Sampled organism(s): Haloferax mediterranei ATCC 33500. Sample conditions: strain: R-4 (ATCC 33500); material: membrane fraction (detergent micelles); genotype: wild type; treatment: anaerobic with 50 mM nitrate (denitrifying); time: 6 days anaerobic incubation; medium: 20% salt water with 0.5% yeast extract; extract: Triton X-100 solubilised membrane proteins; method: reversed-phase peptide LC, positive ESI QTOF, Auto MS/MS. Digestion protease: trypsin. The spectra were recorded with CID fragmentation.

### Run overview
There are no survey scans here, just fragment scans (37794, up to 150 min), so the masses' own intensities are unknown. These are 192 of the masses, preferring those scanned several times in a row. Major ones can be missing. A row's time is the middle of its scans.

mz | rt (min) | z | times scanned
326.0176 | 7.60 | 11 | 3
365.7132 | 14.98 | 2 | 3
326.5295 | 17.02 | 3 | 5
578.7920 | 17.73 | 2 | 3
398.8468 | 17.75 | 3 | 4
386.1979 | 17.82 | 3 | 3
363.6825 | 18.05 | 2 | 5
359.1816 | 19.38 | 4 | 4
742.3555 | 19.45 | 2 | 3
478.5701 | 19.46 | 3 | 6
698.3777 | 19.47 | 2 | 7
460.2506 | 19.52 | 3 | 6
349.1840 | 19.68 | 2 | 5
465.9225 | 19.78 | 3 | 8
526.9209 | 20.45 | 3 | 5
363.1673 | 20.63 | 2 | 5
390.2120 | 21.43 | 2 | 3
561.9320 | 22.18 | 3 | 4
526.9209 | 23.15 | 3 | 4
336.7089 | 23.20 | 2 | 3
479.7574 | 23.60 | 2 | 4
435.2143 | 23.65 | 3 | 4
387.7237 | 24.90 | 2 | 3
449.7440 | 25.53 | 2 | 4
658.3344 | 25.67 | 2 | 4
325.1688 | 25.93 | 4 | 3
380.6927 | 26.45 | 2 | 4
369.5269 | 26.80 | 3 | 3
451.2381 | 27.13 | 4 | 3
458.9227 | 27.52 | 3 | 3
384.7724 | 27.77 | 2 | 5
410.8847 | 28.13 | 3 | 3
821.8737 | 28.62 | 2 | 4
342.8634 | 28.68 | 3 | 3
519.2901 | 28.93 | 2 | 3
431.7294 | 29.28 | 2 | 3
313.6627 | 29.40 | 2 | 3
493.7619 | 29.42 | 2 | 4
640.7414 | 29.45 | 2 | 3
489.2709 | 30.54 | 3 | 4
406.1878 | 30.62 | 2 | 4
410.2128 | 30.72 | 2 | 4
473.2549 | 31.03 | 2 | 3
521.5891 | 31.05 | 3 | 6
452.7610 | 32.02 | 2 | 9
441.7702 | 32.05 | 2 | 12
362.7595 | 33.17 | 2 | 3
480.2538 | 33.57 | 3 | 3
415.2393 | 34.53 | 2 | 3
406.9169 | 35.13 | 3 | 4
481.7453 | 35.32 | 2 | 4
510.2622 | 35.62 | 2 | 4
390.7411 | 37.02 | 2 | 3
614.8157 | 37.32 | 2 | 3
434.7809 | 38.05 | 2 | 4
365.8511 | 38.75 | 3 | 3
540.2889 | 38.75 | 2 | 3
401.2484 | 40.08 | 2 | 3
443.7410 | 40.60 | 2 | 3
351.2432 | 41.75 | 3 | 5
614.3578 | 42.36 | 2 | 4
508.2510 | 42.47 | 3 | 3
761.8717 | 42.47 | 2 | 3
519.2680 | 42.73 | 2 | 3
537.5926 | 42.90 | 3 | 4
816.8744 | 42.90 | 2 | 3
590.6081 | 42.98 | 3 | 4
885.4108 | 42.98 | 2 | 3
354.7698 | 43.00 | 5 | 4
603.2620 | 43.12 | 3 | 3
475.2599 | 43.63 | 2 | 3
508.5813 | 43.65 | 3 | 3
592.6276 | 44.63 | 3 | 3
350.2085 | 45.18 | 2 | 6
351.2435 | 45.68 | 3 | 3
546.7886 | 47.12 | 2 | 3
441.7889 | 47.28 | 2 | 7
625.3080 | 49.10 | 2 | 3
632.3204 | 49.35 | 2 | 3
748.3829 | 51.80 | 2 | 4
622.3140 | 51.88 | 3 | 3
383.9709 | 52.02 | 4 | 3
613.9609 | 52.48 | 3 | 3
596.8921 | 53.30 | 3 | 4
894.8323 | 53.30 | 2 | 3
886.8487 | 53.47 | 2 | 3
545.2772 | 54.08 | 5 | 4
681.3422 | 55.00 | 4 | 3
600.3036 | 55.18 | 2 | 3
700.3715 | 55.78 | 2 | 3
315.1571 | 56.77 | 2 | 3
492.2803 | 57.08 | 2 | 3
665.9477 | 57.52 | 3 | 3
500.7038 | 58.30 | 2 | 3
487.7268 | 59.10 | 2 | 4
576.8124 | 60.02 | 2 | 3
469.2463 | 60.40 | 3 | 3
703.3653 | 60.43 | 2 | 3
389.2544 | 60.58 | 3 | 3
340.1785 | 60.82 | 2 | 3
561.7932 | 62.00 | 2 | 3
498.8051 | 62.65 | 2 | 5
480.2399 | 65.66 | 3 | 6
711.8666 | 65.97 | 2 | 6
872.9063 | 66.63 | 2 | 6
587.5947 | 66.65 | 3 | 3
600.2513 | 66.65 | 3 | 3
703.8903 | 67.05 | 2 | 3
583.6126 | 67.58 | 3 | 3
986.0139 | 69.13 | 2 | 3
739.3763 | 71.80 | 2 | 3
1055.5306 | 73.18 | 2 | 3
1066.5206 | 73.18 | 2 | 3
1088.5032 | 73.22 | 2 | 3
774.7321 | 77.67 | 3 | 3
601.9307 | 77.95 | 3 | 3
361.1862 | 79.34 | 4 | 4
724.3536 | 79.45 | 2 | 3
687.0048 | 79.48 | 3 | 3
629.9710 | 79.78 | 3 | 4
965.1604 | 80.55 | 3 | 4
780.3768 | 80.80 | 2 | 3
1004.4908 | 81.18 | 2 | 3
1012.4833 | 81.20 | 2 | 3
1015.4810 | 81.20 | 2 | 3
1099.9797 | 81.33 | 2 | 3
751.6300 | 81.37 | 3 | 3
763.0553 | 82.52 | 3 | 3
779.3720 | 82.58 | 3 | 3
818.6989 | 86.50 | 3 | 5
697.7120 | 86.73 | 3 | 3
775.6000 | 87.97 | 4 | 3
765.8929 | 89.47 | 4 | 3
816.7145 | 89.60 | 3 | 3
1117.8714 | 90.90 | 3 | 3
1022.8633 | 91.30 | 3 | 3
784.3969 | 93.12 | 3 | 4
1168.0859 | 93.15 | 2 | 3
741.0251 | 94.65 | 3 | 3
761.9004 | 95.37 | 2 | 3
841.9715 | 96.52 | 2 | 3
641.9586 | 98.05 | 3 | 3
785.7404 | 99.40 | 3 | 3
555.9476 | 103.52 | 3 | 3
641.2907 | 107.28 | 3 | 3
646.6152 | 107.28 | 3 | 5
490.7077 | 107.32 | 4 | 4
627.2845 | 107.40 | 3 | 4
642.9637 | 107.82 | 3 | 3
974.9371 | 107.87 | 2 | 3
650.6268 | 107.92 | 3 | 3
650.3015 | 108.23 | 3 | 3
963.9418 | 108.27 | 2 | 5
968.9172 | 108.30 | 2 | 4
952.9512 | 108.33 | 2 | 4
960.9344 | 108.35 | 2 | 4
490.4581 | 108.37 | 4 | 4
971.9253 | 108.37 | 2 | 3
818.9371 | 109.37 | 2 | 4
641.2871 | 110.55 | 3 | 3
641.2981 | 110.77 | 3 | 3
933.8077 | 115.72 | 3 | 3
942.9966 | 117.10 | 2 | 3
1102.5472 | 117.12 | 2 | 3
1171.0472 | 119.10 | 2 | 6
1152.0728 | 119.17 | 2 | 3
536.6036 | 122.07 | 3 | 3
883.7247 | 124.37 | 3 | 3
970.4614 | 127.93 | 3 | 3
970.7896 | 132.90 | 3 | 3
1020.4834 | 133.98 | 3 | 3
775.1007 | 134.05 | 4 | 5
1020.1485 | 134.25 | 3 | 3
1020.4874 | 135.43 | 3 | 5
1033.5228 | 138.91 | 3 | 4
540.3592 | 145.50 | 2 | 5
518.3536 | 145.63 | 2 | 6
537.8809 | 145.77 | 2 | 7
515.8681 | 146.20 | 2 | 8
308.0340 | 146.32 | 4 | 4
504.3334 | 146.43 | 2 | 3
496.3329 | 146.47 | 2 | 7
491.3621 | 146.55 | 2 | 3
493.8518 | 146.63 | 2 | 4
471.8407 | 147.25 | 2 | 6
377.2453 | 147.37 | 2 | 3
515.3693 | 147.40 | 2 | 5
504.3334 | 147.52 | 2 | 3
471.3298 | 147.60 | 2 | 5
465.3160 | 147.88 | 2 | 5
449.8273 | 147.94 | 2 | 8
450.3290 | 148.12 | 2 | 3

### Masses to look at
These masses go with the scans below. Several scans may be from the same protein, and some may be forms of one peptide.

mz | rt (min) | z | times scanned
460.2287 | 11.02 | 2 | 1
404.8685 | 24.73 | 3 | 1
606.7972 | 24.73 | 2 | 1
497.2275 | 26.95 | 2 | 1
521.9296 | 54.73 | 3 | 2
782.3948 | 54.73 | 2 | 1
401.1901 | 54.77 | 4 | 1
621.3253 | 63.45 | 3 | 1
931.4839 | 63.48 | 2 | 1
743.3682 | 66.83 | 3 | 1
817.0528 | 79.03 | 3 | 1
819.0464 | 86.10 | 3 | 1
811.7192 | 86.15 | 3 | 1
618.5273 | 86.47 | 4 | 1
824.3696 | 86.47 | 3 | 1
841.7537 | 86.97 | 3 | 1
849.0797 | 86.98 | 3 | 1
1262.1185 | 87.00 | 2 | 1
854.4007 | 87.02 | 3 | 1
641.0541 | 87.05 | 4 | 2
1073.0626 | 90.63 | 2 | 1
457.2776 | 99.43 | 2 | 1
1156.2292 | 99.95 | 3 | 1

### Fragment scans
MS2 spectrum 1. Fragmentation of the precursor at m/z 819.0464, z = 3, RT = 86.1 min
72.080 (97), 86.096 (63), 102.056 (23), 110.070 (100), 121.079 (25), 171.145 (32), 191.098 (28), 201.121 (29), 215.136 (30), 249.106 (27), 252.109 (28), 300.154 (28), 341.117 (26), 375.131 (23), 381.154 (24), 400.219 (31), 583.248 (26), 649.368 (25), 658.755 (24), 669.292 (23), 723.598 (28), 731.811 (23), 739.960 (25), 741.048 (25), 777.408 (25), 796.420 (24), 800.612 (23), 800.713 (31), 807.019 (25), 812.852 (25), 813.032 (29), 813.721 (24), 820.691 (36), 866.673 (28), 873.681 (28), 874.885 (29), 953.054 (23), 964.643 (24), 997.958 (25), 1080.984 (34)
Peak identities: none
Peptide: unknown

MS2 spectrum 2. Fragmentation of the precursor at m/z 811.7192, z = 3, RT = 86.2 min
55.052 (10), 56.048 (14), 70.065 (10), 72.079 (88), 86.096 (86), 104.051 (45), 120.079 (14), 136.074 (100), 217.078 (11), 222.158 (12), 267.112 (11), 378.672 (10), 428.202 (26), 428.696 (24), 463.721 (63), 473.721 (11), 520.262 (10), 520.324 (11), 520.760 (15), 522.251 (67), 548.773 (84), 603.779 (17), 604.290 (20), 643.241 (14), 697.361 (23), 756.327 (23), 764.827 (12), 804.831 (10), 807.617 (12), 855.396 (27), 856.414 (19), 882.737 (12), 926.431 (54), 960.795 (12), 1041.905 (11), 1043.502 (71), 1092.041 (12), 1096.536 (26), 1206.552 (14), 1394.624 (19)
Peak identities: 70.065: imm(P); 72.079: imm(V); 86.096: imm(L/I); 104.051: imm(M); 120.079: imm(F); 136.074: imm(Y); 378.672: b6 2+; 428.202: b7 2+; 463.721: b8 2+; 473.721: y8 2+; 520.262: b9 2+; 522.251: y9 2+; 548.773: b10 2+; 603.779: y10 2+; 643.241: b5; 756.327: b6; 855.396: b7; 926.431: b8; 1043.502: y9; 1096.536: b10; 1206.552: y10; 1394.624: y12
Peptide: HNEDFIVAIGMYPQQLDGEEK
Certainty: probable
Other contenders: none
From: Lipoprotein (HFX_1766, I3R5G1)

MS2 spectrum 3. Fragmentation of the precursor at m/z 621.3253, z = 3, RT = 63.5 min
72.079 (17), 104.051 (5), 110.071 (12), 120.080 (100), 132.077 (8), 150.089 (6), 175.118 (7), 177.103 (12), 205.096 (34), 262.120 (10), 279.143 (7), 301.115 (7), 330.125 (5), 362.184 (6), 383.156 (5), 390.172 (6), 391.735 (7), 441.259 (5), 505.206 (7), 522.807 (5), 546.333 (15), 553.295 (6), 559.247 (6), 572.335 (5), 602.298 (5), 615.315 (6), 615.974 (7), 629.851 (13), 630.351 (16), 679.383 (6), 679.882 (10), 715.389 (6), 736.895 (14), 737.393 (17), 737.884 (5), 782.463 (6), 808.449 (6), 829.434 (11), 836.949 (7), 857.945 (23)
Peak identities: 72.079: imm(V); 110.071: imm(H); 120.080: imm(F); 175.118: y1; 177.103: a2; 205.096: b2; 262.120: b3; 301.115: internal-GQD; 362.184: a4; 390.172: b4; 391.735: y6 2+; 505.206: b5; 522.807: y8 2+; 546.333: y4; 553.295: y14 3+; 572.335: y9 2+; 615.315: p-H2O 3+; 629.851: y10 2+; 630.351: y10 2+ isotope; 679.383: y11 2+; 736.895: y12 2+; 737.393: y12 2+ isotope; 782.463: y6; 829.434: y14 2+; 857.945: y15 2+
Peptide: FGGQDVDVYVHVTK[+43.0058]VR
Certainty: favoured
Other contenders: none
From: Lipoprotein (HFX_1766, I3R5G1), if the peptide is right

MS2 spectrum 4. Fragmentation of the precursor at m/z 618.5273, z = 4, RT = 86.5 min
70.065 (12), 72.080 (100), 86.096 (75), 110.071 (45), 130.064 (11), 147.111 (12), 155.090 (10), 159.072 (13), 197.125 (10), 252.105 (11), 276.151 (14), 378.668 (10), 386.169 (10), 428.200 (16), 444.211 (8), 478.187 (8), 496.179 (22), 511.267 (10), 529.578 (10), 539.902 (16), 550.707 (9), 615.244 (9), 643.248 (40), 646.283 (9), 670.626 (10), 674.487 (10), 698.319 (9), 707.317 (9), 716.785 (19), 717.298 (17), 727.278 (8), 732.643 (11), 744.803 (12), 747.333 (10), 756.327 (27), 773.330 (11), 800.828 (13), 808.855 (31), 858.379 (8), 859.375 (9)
Peak identities: 70.065: imm(P); 72.080: imm(V); 86.096: imm(L/I); 110.071: imm(H); 147.111: y1; 252.105: b2; 276.151: y2; 378.668: b6 2+; 428.200: b7 2+; 444.211: y4-H2O; 496.179: b4; 511.267: b9-H2O 2+; 615.244: a5; 643.248: b5; 716.785: y12 2+; 756.327: b6; 773.330: y13 2+; 808.855: y14 2+; 858.379: y15 2+
Peptide: HNEDFIVAIGMYPQQLDGEEK with a calcium ion in place of two protons (+37.947 Da); the site is not settled
Certainty: uncertain
Other contenders: none
From: Lipoprotein (HFX_1766, I3R5G1), if the peptide is right

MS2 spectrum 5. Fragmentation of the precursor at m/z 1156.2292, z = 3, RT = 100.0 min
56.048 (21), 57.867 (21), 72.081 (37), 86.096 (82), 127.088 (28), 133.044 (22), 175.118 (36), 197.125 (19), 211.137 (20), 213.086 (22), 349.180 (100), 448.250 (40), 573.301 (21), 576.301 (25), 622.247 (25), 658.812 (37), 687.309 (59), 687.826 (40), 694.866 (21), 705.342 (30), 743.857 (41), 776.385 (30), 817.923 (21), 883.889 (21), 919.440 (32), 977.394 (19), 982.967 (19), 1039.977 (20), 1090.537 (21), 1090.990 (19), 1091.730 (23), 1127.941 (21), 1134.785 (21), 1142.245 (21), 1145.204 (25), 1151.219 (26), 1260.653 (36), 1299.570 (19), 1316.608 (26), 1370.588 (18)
Peak identities: 72.081: imm(V); 86.096: imm(L/I); 175.118: y1; 349.180: y3; 448.250: y4; 576.301: y5; 694.866: y12 2+; 705.342: y6; 776.385: y13 2+; 919.440: y8; 1090.537: y9; 1260.653: y11; 1299.570: b12-NH3; 1316.608: b12
Peptide: NPIGDYSNDQLVGLVDSQYQGLK[+43.0058]DVEQVSSR
Certainty: uncertain
Other contenders: none
From: Lipoprotein (HFX_1766, I3R5G1), if the peptide is right

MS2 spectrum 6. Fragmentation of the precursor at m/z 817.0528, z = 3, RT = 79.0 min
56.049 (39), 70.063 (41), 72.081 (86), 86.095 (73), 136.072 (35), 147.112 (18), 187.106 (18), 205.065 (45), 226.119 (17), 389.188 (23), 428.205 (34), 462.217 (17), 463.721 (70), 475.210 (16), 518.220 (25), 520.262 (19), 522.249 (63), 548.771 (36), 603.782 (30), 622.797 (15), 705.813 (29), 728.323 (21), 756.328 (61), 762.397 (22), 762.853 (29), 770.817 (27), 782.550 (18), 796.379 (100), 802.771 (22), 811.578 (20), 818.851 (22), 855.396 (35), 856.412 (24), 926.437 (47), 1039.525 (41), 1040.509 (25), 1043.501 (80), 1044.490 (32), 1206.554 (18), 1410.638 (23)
Relative to scan 2, the neutral mass is about 16.00 Da heavier. Shared peaks include that scan's b8, b8 2+, b9 2+, b10 2+, y9, y9 2+, y10 and y10 2+. Moved by the same mass: that scan's y12 to 1410.638.
Peak identities: 70.063: imm(P); 72.081: imm(V); 86.095: imm(L/I); 147.112: y1; 205.065: internal-GM[+15.9949]; 226.119: internal-PQ; 428.205: b7 2+; 462.217: y4; 463.721: b8 2+; 520.262: b9 2+; 522.249: y9 2+; 548.771: b10 2+; 603.782: y10 2+; 705.813: y12 2+; 756.328: b6; 855.396: b7; 926.437: b8; 1039.525: b9; 1043.501: y9; 1206.554: y10; 1410.638: y12
Peptide: HNEDFIVAIGM[+15.9949]YPQQLDGEEK
Certainty: probable
Other contenders: none
From: Lipoprotein (HFX_1766, I3R5G1)

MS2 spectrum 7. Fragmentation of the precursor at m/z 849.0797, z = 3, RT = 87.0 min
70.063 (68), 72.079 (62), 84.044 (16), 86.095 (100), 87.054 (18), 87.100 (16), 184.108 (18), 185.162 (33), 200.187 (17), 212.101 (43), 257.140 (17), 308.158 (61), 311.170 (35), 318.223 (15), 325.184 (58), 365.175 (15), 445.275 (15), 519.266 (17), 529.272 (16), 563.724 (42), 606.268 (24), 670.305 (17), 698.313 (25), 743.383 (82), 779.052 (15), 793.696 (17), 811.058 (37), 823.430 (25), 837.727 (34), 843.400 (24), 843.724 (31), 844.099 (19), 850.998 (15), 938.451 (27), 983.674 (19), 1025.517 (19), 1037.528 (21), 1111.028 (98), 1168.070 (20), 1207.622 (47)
Peak identities: 70.063: imm(P); 72.079: imm(V); 84.044: imm(Q-NH3); 86.095: imm(L/I); 87.054: a1; 87.100: imm(L/I) isotope; 184.108: a2; 212.101: b2; 308.158: b3-NH3; 325.184: b3; 365.175: b4-NH3; 445.275: y4; 519.266: y9 2+; 811.058: y22 3+; 823.430: y7; 843.400: p-NH3 3+; 938.451: y8; 1037.528: y9; 1111.028: y20 2+; 1207.622: y11
Peptide: NPIGDYSNDQLVGLVDSQYQGLK and a sodium ion in place of a proton (+21.982 Da), position not fixed by the fragments
Certainty: uncertain
Other contenders: none
From: Lipoprotein (HFX_1766, I3R5G1), if the peptide is right

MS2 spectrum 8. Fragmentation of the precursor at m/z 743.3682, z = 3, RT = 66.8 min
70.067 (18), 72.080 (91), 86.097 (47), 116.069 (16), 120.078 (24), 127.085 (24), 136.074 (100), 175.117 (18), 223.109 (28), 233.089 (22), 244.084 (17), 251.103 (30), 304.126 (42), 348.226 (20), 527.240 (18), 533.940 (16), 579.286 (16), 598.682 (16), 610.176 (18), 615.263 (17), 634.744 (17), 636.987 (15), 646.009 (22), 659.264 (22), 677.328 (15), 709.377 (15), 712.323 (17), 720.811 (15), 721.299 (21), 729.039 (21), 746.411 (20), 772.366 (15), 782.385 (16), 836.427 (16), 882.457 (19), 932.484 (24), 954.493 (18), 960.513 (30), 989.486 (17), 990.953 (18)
Peak identities: 72.080: imm(V); 116.069: y2-NH3 2+; 120.078: imm(F); 136.074: imm(Y); 223.109: a2; 233.089: b2-H2O; 251.103: b2; 304.126: b3-H2O; 579.286: y10-NH3 2+; 746.411: y6; 782.385: y14 2+; 960.513: y8; 989.486: y18 2+; 990.953: b18 2+
Peptide: YSATAK[+43.0058]FGGQDVDVYVHVTK
Certainty: uncertain
Other contenders: none
From: Lipoprotein (HFX_1766, I3R5G1), if the peptide is right

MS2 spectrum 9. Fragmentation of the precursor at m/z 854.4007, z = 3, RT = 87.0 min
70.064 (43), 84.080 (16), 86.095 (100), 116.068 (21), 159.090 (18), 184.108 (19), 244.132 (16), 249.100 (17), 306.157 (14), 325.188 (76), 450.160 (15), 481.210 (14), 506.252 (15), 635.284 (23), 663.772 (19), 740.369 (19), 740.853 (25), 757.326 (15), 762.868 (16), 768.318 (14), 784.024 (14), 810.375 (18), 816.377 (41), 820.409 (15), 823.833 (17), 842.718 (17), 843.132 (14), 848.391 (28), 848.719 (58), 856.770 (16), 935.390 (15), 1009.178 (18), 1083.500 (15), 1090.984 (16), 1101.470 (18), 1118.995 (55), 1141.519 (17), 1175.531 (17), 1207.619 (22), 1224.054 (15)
Peak identities: none
Peptide: unknown

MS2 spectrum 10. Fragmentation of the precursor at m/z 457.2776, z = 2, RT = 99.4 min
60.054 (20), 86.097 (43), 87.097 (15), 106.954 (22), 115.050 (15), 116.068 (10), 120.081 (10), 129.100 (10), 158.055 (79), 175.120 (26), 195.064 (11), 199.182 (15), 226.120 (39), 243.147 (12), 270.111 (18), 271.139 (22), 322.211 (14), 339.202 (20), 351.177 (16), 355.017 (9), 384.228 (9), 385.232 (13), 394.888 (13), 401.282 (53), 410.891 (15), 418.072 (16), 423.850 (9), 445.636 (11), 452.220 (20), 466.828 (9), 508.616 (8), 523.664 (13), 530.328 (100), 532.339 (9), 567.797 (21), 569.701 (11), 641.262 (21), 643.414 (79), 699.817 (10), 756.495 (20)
Peak identities: 86.097: imm(L/I); 158.055: b1; 175.120: y1; 243.147: a2; 271.139: b2; 322.211: y5 2+; 384.228: b3; 401.282: y3; 530.328: y4; 643.414: y5; 756.495: y6
Peptide: [+43.0058]-NILELIR
Certainty: probable
Other contenders: none
From: Lipoprotein (HFX_1766, I3R5G1)

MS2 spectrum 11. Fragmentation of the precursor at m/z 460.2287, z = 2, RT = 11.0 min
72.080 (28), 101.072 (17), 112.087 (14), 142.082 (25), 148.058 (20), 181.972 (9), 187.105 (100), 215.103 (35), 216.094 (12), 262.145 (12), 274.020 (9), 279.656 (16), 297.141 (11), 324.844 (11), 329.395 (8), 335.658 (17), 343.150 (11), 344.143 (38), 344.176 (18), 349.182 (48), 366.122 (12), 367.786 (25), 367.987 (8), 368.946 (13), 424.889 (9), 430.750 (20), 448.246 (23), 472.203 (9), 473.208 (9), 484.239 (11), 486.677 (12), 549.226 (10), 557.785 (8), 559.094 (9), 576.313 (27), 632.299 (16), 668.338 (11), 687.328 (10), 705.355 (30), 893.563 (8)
Peak identities: 72.080: imm(V); 101.072: imm(Q); 112.087: imm(R-NH3); 187.105: a2; 215.103: b2; 279.656: y5-H2O 2+; 344.143: b3; 344.176: y6-H2O 2+; 349.182: y3; 448.246: y4; 472.203: b4; 576.313: y5; 705.355: y6
Peptide: DVEQVSSR
Certainty: secure
Other contenders: none
From: Lipoprotein (HFX_1766, I3R5G1)

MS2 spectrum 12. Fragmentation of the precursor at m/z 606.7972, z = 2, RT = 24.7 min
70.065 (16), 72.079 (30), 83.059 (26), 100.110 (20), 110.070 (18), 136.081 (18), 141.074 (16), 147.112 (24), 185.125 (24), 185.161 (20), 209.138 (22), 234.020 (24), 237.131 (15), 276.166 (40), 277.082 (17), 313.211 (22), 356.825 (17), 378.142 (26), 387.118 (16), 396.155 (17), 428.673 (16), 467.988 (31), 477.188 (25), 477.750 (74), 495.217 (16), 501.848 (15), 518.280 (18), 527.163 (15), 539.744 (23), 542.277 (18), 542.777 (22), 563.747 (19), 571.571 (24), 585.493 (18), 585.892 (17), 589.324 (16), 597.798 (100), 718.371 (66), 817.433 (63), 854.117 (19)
Peak identities: 72.079: imm(V); 110.070: imm(H); 209.138: internal-HV-CO; 237.131: internal-HV; 276.166: y2; 378.142: b3-H2O; 396.155: b3; 477.750: y8 2+; 495.217: b4; 542.277: y9 2+; 542.777: y9 2+ isotope; 589.324: y5; 597.798: p-H2O 2+; 718.371: y6; 817.433: y7
Peptide: EEHVEALETR
Certainty: secure
Other contenders: none
From: ATP:cob(I)alamin adenosyltransferase (HFX_2398, I3R773)

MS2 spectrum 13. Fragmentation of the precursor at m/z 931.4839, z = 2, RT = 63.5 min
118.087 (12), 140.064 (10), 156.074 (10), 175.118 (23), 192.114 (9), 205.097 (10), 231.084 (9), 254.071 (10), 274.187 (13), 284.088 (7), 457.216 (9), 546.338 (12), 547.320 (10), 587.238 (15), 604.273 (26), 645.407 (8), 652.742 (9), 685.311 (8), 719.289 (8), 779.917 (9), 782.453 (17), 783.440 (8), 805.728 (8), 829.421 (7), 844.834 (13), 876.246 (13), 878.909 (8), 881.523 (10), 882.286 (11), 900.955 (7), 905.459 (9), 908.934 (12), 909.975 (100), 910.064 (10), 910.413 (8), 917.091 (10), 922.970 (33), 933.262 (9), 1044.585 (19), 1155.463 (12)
Peak identities: 175.118: y1; 205.097: b2; 274.187: y2; 546.338: y4; 587.238: b6-NH3; 604.273: b6; 645.407: y5; 719.289: b7; 782.453: y6; 829.421: y14 2+; 881.523: y7; 922.970: p-NH3 2+; 1044.585: y8
Peptide: FGGQDVDVYVHVTK[+43.0058]VR
Certainty: probable
Other contenders: none
From: Lipoprotein (HFX_1766, I3R5G1)

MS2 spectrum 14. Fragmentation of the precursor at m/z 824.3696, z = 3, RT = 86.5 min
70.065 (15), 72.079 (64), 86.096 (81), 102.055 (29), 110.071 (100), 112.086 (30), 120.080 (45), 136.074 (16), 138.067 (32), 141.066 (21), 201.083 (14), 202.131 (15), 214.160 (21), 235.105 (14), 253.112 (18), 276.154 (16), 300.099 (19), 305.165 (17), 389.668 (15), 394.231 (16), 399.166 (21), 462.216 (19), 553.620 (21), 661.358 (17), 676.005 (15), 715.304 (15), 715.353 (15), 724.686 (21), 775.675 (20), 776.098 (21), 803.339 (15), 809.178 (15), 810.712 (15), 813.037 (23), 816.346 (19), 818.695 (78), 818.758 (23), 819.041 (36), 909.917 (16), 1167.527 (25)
Peak identities: none
Peptide: unidentified

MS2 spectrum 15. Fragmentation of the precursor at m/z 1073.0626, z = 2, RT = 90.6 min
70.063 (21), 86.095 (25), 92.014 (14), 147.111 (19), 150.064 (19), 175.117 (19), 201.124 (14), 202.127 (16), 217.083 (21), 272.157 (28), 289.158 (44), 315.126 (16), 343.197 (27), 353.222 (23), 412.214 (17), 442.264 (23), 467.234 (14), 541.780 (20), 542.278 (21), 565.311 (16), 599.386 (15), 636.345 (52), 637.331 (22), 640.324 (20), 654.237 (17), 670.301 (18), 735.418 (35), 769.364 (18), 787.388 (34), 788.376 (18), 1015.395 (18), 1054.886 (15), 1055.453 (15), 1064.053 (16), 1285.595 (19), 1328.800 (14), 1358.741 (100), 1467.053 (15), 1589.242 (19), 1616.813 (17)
Peak identities: 70.063: imm(P); 86.095: imm(L/I); 175.117: y1; 201.124: internal-SL; 217.083: internal-SE; 272.157: internal-SLA; 289.158: y2; 353.222: b4-H2O; 442.264: b5; 565.311: y4; 636.345: y5; 640.324: b7-H2O; 735.418: y6; 769.364: b8-H2O; 787.388: b8; 1064.053: p-H2O 2+; 1358.741: y12; 1616.813: y14
Peptide: AVSLASEEPINAEVVAYLNR
Certainty: probable
Other contenders: none
From: ATP:cob(I)alamin adenosyltransferase (HFX_2398, I3R773)

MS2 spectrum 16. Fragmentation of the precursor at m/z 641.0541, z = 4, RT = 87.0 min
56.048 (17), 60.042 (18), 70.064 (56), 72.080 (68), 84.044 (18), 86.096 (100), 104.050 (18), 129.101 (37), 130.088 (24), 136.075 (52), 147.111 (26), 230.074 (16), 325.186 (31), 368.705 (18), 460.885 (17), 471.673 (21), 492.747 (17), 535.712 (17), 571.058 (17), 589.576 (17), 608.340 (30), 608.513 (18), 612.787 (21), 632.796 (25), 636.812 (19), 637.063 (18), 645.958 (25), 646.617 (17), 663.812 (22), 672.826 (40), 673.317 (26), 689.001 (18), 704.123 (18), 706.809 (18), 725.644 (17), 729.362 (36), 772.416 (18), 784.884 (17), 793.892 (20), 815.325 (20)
Peak identities: 70.064: imm(P); 72.080: imm(V); 84.044: imm(Q-NH3); 86.096: imm(L/I); 129.101: y1-H2O; 130.088: y1-NH3; 136.075: imm(Y); 147.111: y1; 325.186: b3; 368.705: y6 2+; 608.340: y5; 663.812: y12-H2O 2+; 672.826: y12 2+; 729.362: y13 2+; 784.884: y14-NH3 2+
Peptide: NPIGDYSNDQLVGLVDSQYQGLK + a calcium ion in place of two protons (+37.947 Da) (site open)
Certainty: uncertain
Other contenders: none
From: Lipoprotein (HFX_1766, I3R5G1), if the peptide is right

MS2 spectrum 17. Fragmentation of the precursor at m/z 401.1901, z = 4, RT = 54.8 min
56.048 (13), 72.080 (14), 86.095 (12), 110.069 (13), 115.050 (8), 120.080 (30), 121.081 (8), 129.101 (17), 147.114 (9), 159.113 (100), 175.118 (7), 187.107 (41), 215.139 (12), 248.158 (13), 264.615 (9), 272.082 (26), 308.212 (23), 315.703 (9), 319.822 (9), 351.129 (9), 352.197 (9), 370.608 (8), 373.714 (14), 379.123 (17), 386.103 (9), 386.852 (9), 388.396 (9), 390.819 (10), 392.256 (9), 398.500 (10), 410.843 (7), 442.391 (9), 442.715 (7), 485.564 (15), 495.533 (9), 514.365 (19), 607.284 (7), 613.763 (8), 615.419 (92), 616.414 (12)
Peak identities: 72.080: imm(V); 110.069: imm(H); 120.080: imm(F); 129.101: y1-H2O; 147.114: y1; 248.158: y2; 373.714: y6 2+; 485.564: y13 3+
Peptide: FGGQDVDVYVHVTK and a potassium ion in place of a proton (+37.956 Da), position not fixed by the fragments
Certainty: outside chance
Other contenders: none
From: Lipoprotein (HFX_1766, I3R5G1), if the peptide is right

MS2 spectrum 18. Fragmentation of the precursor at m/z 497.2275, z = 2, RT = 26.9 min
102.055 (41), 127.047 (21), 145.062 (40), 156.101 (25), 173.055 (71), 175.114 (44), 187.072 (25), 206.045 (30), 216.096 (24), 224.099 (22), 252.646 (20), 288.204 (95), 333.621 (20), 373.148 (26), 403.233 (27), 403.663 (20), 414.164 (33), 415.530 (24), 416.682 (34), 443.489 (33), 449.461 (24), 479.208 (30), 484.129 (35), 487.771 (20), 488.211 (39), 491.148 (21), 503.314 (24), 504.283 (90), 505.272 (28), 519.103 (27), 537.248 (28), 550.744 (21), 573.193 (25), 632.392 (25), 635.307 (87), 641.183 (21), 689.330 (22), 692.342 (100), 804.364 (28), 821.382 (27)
Peak identities: 102.055: imm(E); 145.062: a2; 173.055: b2; 187.072: internal-EG; 252.646: y4 2+; 288.204: y2; 403.233: y3; 488.211: p-H2O 2+; 504.283: y4; 573.193: b6-H2O; 635.307: y5; 692.342: y6; 804.364: y7-NH3; 821.382: y7
Peptide: GDEGMTDLR
Certainty: probable
Other contenders: none
From: ATP:cob(I)alamin adenosyltransferase (HFX_2398, I3R773)

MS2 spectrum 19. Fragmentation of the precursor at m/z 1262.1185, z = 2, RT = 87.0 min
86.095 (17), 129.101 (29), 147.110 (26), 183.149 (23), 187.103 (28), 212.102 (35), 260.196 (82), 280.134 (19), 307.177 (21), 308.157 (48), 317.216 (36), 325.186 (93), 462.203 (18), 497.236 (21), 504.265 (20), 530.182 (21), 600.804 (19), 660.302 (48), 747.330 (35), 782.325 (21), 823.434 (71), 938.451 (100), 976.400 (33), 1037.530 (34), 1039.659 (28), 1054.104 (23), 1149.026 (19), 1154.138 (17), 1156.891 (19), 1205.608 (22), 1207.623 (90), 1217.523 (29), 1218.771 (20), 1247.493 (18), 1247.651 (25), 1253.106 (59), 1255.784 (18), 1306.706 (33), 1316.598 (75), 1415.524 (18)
Peak identities: 86.095: imm(L/I); 129.101: y1-H2O; 147.110: y1; 212.102: b2; 260.196: y2; 307.177: b3-H2O; 308.157: b3-NH3; 317.216: y3; 325.186: b3; 497.236: b5; 660.302: b6; 747.330: b7; 823.434: y7; 938.451: y8; 976.400: b9; 1037.530: y9; 1207.623: y11; 1217.523: b11; 1253.106: p-H2O 2+; 1306.706: y12; 1316.598: b12
Peptide: NPIGDYSNDQLVGLVDSQYQGLK
Certainty: secure
Other contenders: none
From: Lipoprotein (HFX_1766, I3R5G1)

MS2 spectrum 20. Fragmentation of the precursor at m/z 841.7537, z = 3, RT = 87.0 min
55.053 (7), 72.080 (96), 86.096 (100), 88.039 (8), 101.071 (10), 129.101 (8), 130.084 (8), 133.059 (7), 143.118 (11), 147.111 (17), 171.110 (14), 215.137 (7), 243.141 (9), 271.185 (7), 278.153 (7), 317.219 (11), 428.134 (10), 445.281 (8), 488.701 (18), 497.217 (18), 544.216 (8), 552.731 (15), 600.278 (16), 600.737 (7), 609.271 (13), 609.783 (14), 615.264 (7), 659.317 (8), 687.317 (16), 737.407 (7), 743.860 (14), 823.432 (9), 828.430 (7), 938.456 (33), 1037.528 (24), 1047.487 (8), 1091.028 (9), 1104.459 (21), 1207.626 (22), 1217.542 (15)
The same neutral mass as scan 19, in a different charge state and at about the same time. Shared peaks include that scan's b11, y1, y3, y7, y8, y9 and y11.
Peak identities: 72.080: imm(V); 86.096: imm(L/I); 88.039: imm(D); 101.071: imm(Q); 129.101: y1-H2O; 130.084: y1-NH3; 147.111: y1; 317.219: y3; 445.281: y4; 823.432: y7; 938.456: y8; 1037.528: y9; 1091.028: y20-H2O 2+; 1104.459: b10; 1207.626: y11; 1217.542: b11
Peptide: NPIGDYSNDQLVGLVDSQYQGLK
Certainty: probable
Other contenders: none
From: Lipoprotein (HFX_1766, I3R5G1)

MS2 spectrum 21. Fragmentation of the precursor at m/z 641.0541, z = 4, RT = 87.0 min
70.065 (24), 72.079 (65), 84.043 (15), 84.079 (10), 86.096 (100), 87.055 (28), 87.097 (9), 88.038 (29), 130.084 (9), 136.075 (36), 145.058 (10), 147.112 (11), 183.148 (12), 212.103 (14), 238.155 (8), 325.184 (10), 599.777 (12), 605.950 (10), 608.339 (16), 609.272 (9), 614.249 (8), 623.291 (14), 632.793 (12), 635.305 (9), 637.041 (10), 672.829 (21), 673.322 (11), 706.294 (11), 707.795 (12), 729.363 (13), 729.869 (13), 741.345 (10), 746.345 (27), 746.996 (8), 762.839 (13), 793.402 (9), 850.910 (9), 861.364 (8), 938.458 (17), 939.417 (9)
Peak identities: 70.065: imm(P); 72.079: imm(V); 84.043: imm(Q-NH3); 84.079: imm(K-NH3); 86.096: imm(L/I); 87.055: a1; 87.097: imm(L/I) isotope; 88.038: imm(D); 130.084: y1-NH3; 136.075: imm(Y); 147.112: y1; 212.103: b2; 325.184: b3; 608.339: y5; 623.291: y11 2+; 672.829: y12 2+; 729.363: y13 2+; 729.869: y13 2+ isotope; 793.402: y14 2+; 850.910: y15 2+; 861.364: b8
Peptide: NPIGDYSNDQLVGLVDSQYQGLK with a calcium ion in place of two protons (+37.947 Da); the site is not settled
Certainty: uncertain
Other contenders: none
From: Lipoprotein (HFX_1766, I3R5G1), if the peptide is right

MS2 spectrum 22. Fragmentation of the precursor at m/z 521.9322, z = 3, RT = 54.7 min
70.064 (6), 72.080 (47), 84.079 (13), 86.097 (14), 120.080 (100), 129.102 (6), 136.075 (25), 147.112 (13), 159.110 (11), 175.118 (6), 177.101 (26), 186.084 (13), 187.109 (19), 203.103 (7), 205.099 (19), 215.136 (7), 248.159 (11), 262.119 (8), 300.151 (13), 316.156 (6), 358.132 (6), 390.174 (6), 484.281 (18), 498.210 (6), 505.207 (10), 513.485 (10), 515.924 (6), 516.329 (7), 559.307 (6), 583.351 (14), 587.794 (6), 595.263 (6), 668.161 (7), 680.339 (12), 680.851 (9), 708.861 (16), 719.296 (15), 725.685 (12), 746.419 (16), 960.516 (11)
Compared with scan 13, the neutral mass is about 298.18 Da lighter. Recurring here: that scan's b2 and b7. Shifted by that mass, divided by the ion's charge: that scan's y4 to 248.159 (y2 here), y6 to 484.281 (y4 here), y7 to 583.351 (y5 here), y8 to 746.419 (y6 here), y14 2+ to 680.339 (y12 2+ here).
Peak identities: 72.080: imm(V); 84.079: imm(K-NH3); 120.080: imm(F); 129.102: y1-H2O; 136.075: imm(Y); 147.112: y1; 177.101: a2; 205.099: b2; 248.159: y2; 262.119: b3; 358.132: internal-GGQD; 390.174: b4; 484.281: y4; 505.207: b5; 515.924: p-H2O 3+; 583.351: y5; 680.339: y12 2+; 708.861: y13 2+; 719.296: b7; 746.419: y6; 960.516: y8
Peptide: FGGQDVDVYVHVTK
Certainty: secure
Other contenders: none
From: Lipoprotein (HFX_1766, I3R5G1)

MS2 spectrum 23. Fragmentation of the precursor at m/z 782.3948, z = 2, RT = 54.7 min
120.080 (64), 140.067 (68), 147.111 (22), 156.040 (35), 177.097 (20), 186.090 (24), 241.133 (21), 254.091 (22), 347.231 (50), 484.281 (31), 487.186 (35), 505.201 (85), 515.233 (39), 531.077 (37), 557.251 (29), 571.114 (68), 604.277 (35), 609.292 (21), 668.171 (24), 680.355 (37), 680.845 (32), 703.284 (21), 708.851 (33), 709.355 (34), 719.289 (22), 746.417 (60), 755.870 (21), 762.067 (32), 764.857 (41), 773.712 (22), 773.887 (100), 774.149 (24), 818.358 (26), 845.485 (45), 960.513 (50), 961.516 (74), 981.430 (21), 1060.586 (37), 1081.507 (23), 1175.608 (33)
Same neutral mass as scan 22, in a different charge state and at about the same time. The peaks in common include scan 22's b5, b7, y1, y4, y6, y8, y12 2+ and y13 2+.
Peak identities: 120.080: imm(F); 147.111: y1; 347.231: y3; 484.281: y4; 487.186: b5-H2O; 505.201: b5; 604.277: b6; 609.292: b11 2+; 680.355: y12 2+; 708.851: y13 2+; 709.355: y13 2+ isotope; 719.289: b7; 746.417: y6; 773.887: p-NH3 2+; 818.358: b8; 845.485: y7; 960.513: y8; 981.430: b9
Peptide: FGGQDVDVYVHVTK
Certainty: secure
Other contenders: none
From: Lipoprotein (HFX_1766, I3R5G1)

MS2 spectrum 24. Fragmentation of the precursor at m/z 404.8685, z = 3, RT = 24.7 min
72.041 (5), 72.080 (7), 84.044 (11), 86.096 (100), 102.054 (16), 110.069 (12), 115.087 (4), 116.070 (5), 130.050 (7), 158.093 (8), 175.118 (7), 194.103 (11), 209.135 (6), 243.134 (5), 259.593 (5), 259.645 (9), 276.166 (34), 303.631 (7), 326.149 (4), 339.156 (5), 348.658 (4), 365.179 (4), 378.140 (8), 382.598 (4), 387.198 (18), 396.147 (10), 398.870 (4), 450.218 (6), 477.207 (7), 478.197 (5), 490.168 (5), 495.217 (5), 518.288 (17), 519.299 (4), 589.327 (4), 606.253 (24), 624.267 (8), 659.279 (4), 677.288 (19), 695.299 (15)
Same neutral mass as scan 12, in a different charge state and at about the same time. The peaks in common include that scan's b3, b4, y2 and y5.
Peak identities: 72.080: imm(V); 84.044: imm(E-H2O); 86.096: imm(L/I); 102.054: a1; 110.069: imm(H); 158.093: y1-NH3; 175.118: y1; 194.103: y3-H2O 2+; 243.134: internal-LE; 259.645: y4 2+; 276.166: y2; 303.631: b5-H2O 2+; 378.140: b3-H2O; 387.198: y3-H2O; 396.147: b3; 398.870: p-H2O 3+; 477.207: b4-H2O; 495.217: b4; 518.288: y4; 589.327: y5; 606.253: b5-H2O; 624.267: b5; 677.288: b6-H2O; 695.299: b6
Peptide: EEHVEALETR
Certainty: secure
Other contenders: none
From: ATP:cob(I)alamin adenosyltransferase (HFX_2398, I3R773)

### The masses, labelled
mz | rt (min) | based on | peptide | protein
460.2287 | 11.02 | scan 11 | DVEQVSSR | Lipoprotein (I3R5G1)
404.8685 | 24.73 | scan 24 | EEHVEALETR | ATP:cob(I)alamin adenosyltransferase (I3R773)
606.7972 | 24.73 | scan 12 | EEHVEALETR | ATP:cob(I)alamin adenosyltransferase (I3R773)
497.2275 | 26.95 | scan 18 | GDEGMTDLR | ATP:cob(I)alamin adenosyltransferase (I3R773)
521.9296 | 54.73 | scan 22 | FGGQDVDVYVHVTK | Lipoprotein (I3R5G1)
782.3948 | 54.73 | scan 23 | FGGQDVDVYVHVTK | Lipoprotein (I3R5G1)
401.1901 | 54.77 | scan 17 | FGGQDVDVYVHVTK with a potassium ion in place of a proton (+37.956 Da); the site is not settled (only a guess) | Lipoprotein (I3R5G1), if the peptide is right
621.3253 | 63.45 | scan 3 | FGGQDVDVYVHVTK[+43.0058]VR (uncertain) | Lipoprotein (I3R5G1), if the peptide is right
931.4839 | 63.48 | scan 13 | FGGQDVDVYVHVTK[+43.0058]VR | Lipoprotein (I3R5G1)
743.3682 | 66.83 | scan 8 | YSATAK[+43.0058]FGGQDVDVYVHVTK (only a guess) | Lipoprotein (I3R5G1), if the peptide is right
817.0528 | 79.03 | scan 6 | HNEDFIVAIGM[+15.9949]YPQQLDGEEK | Lipoprotein (I3R5G1)
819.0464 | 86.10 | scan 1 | not assigned | -
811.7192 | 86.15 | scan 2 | HNEDFIVAIGMYPQQLDGEEK | Lipoprotein (I3R5G1)
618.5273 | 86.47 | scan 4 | HNEDFIVAIGMYPQQLDGEEK, carrying a calcium ion in place of two protons (+37.947 Da) at an undetermined site (only a guess) | Lipoprotein (I3R5G1), if the peptide is right
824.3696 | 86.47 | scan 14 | not assigned | -
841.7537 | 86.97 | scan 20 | NPIGDYSNDQLVGLVDSQYQGLK | Lipoprotein (I3R5G1)
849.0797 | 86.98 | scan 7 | NPIGDYSNDQLVGLVDSQYQGLK, carrying a sodium ion in place of a proton (+21.982 Da) at an undetermined site (only a guess) | Lipoprotein (I3R5G1), if the peptide is right
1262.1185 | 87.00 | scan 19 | NPIGDYSNDQLVGLVDSQYQGLK | Lipoprotein (I3R5G1)
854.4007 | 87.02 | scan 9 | not assigned | -
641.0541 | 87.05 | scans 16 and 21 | NPIGDYSNDQLVGLVDSQYQGLK + a calcium ion in place of two protons (+37.947 Da) (site open) (only a guess) | Lipoprotein (I3R5G1), if the peptide is right
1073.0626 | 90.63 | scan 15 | AVSLASEEPINAEVVAYLNR | ATP:cob(I)alamin adenosyltransferase (I3R773)
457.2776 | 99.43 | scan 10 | [+43.0058]-NILELIR | Lipoprotein (I3R5G1)
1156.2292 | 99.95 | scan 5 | NPIGDYSNDQLVGLVDSQYQGLK[+43.0058]DVEQVSSR (only a guess) | Lipoprotein (I3R5G1), if the peptide is right

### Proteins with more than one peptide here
- Scans 2, 6, 10, 11, 13, 19, 20, 22 and 23: 6 peptides of Lipoprotein (HFX_1766, I3R5G1). These scans cover residues 115-145 and 165-208 of its 216 residues. Scans 3, 4, 5, 7, 8, 16, 17 and 21 may belong here too.
- Scans 12, 15, 18 and 24: 3 peptides of ATP:cob(I)alamin adenosyltransferase (HFX_2398, I3R773). These scans cover residues 8-16, 84-93 and 133-152 of its 177 residues.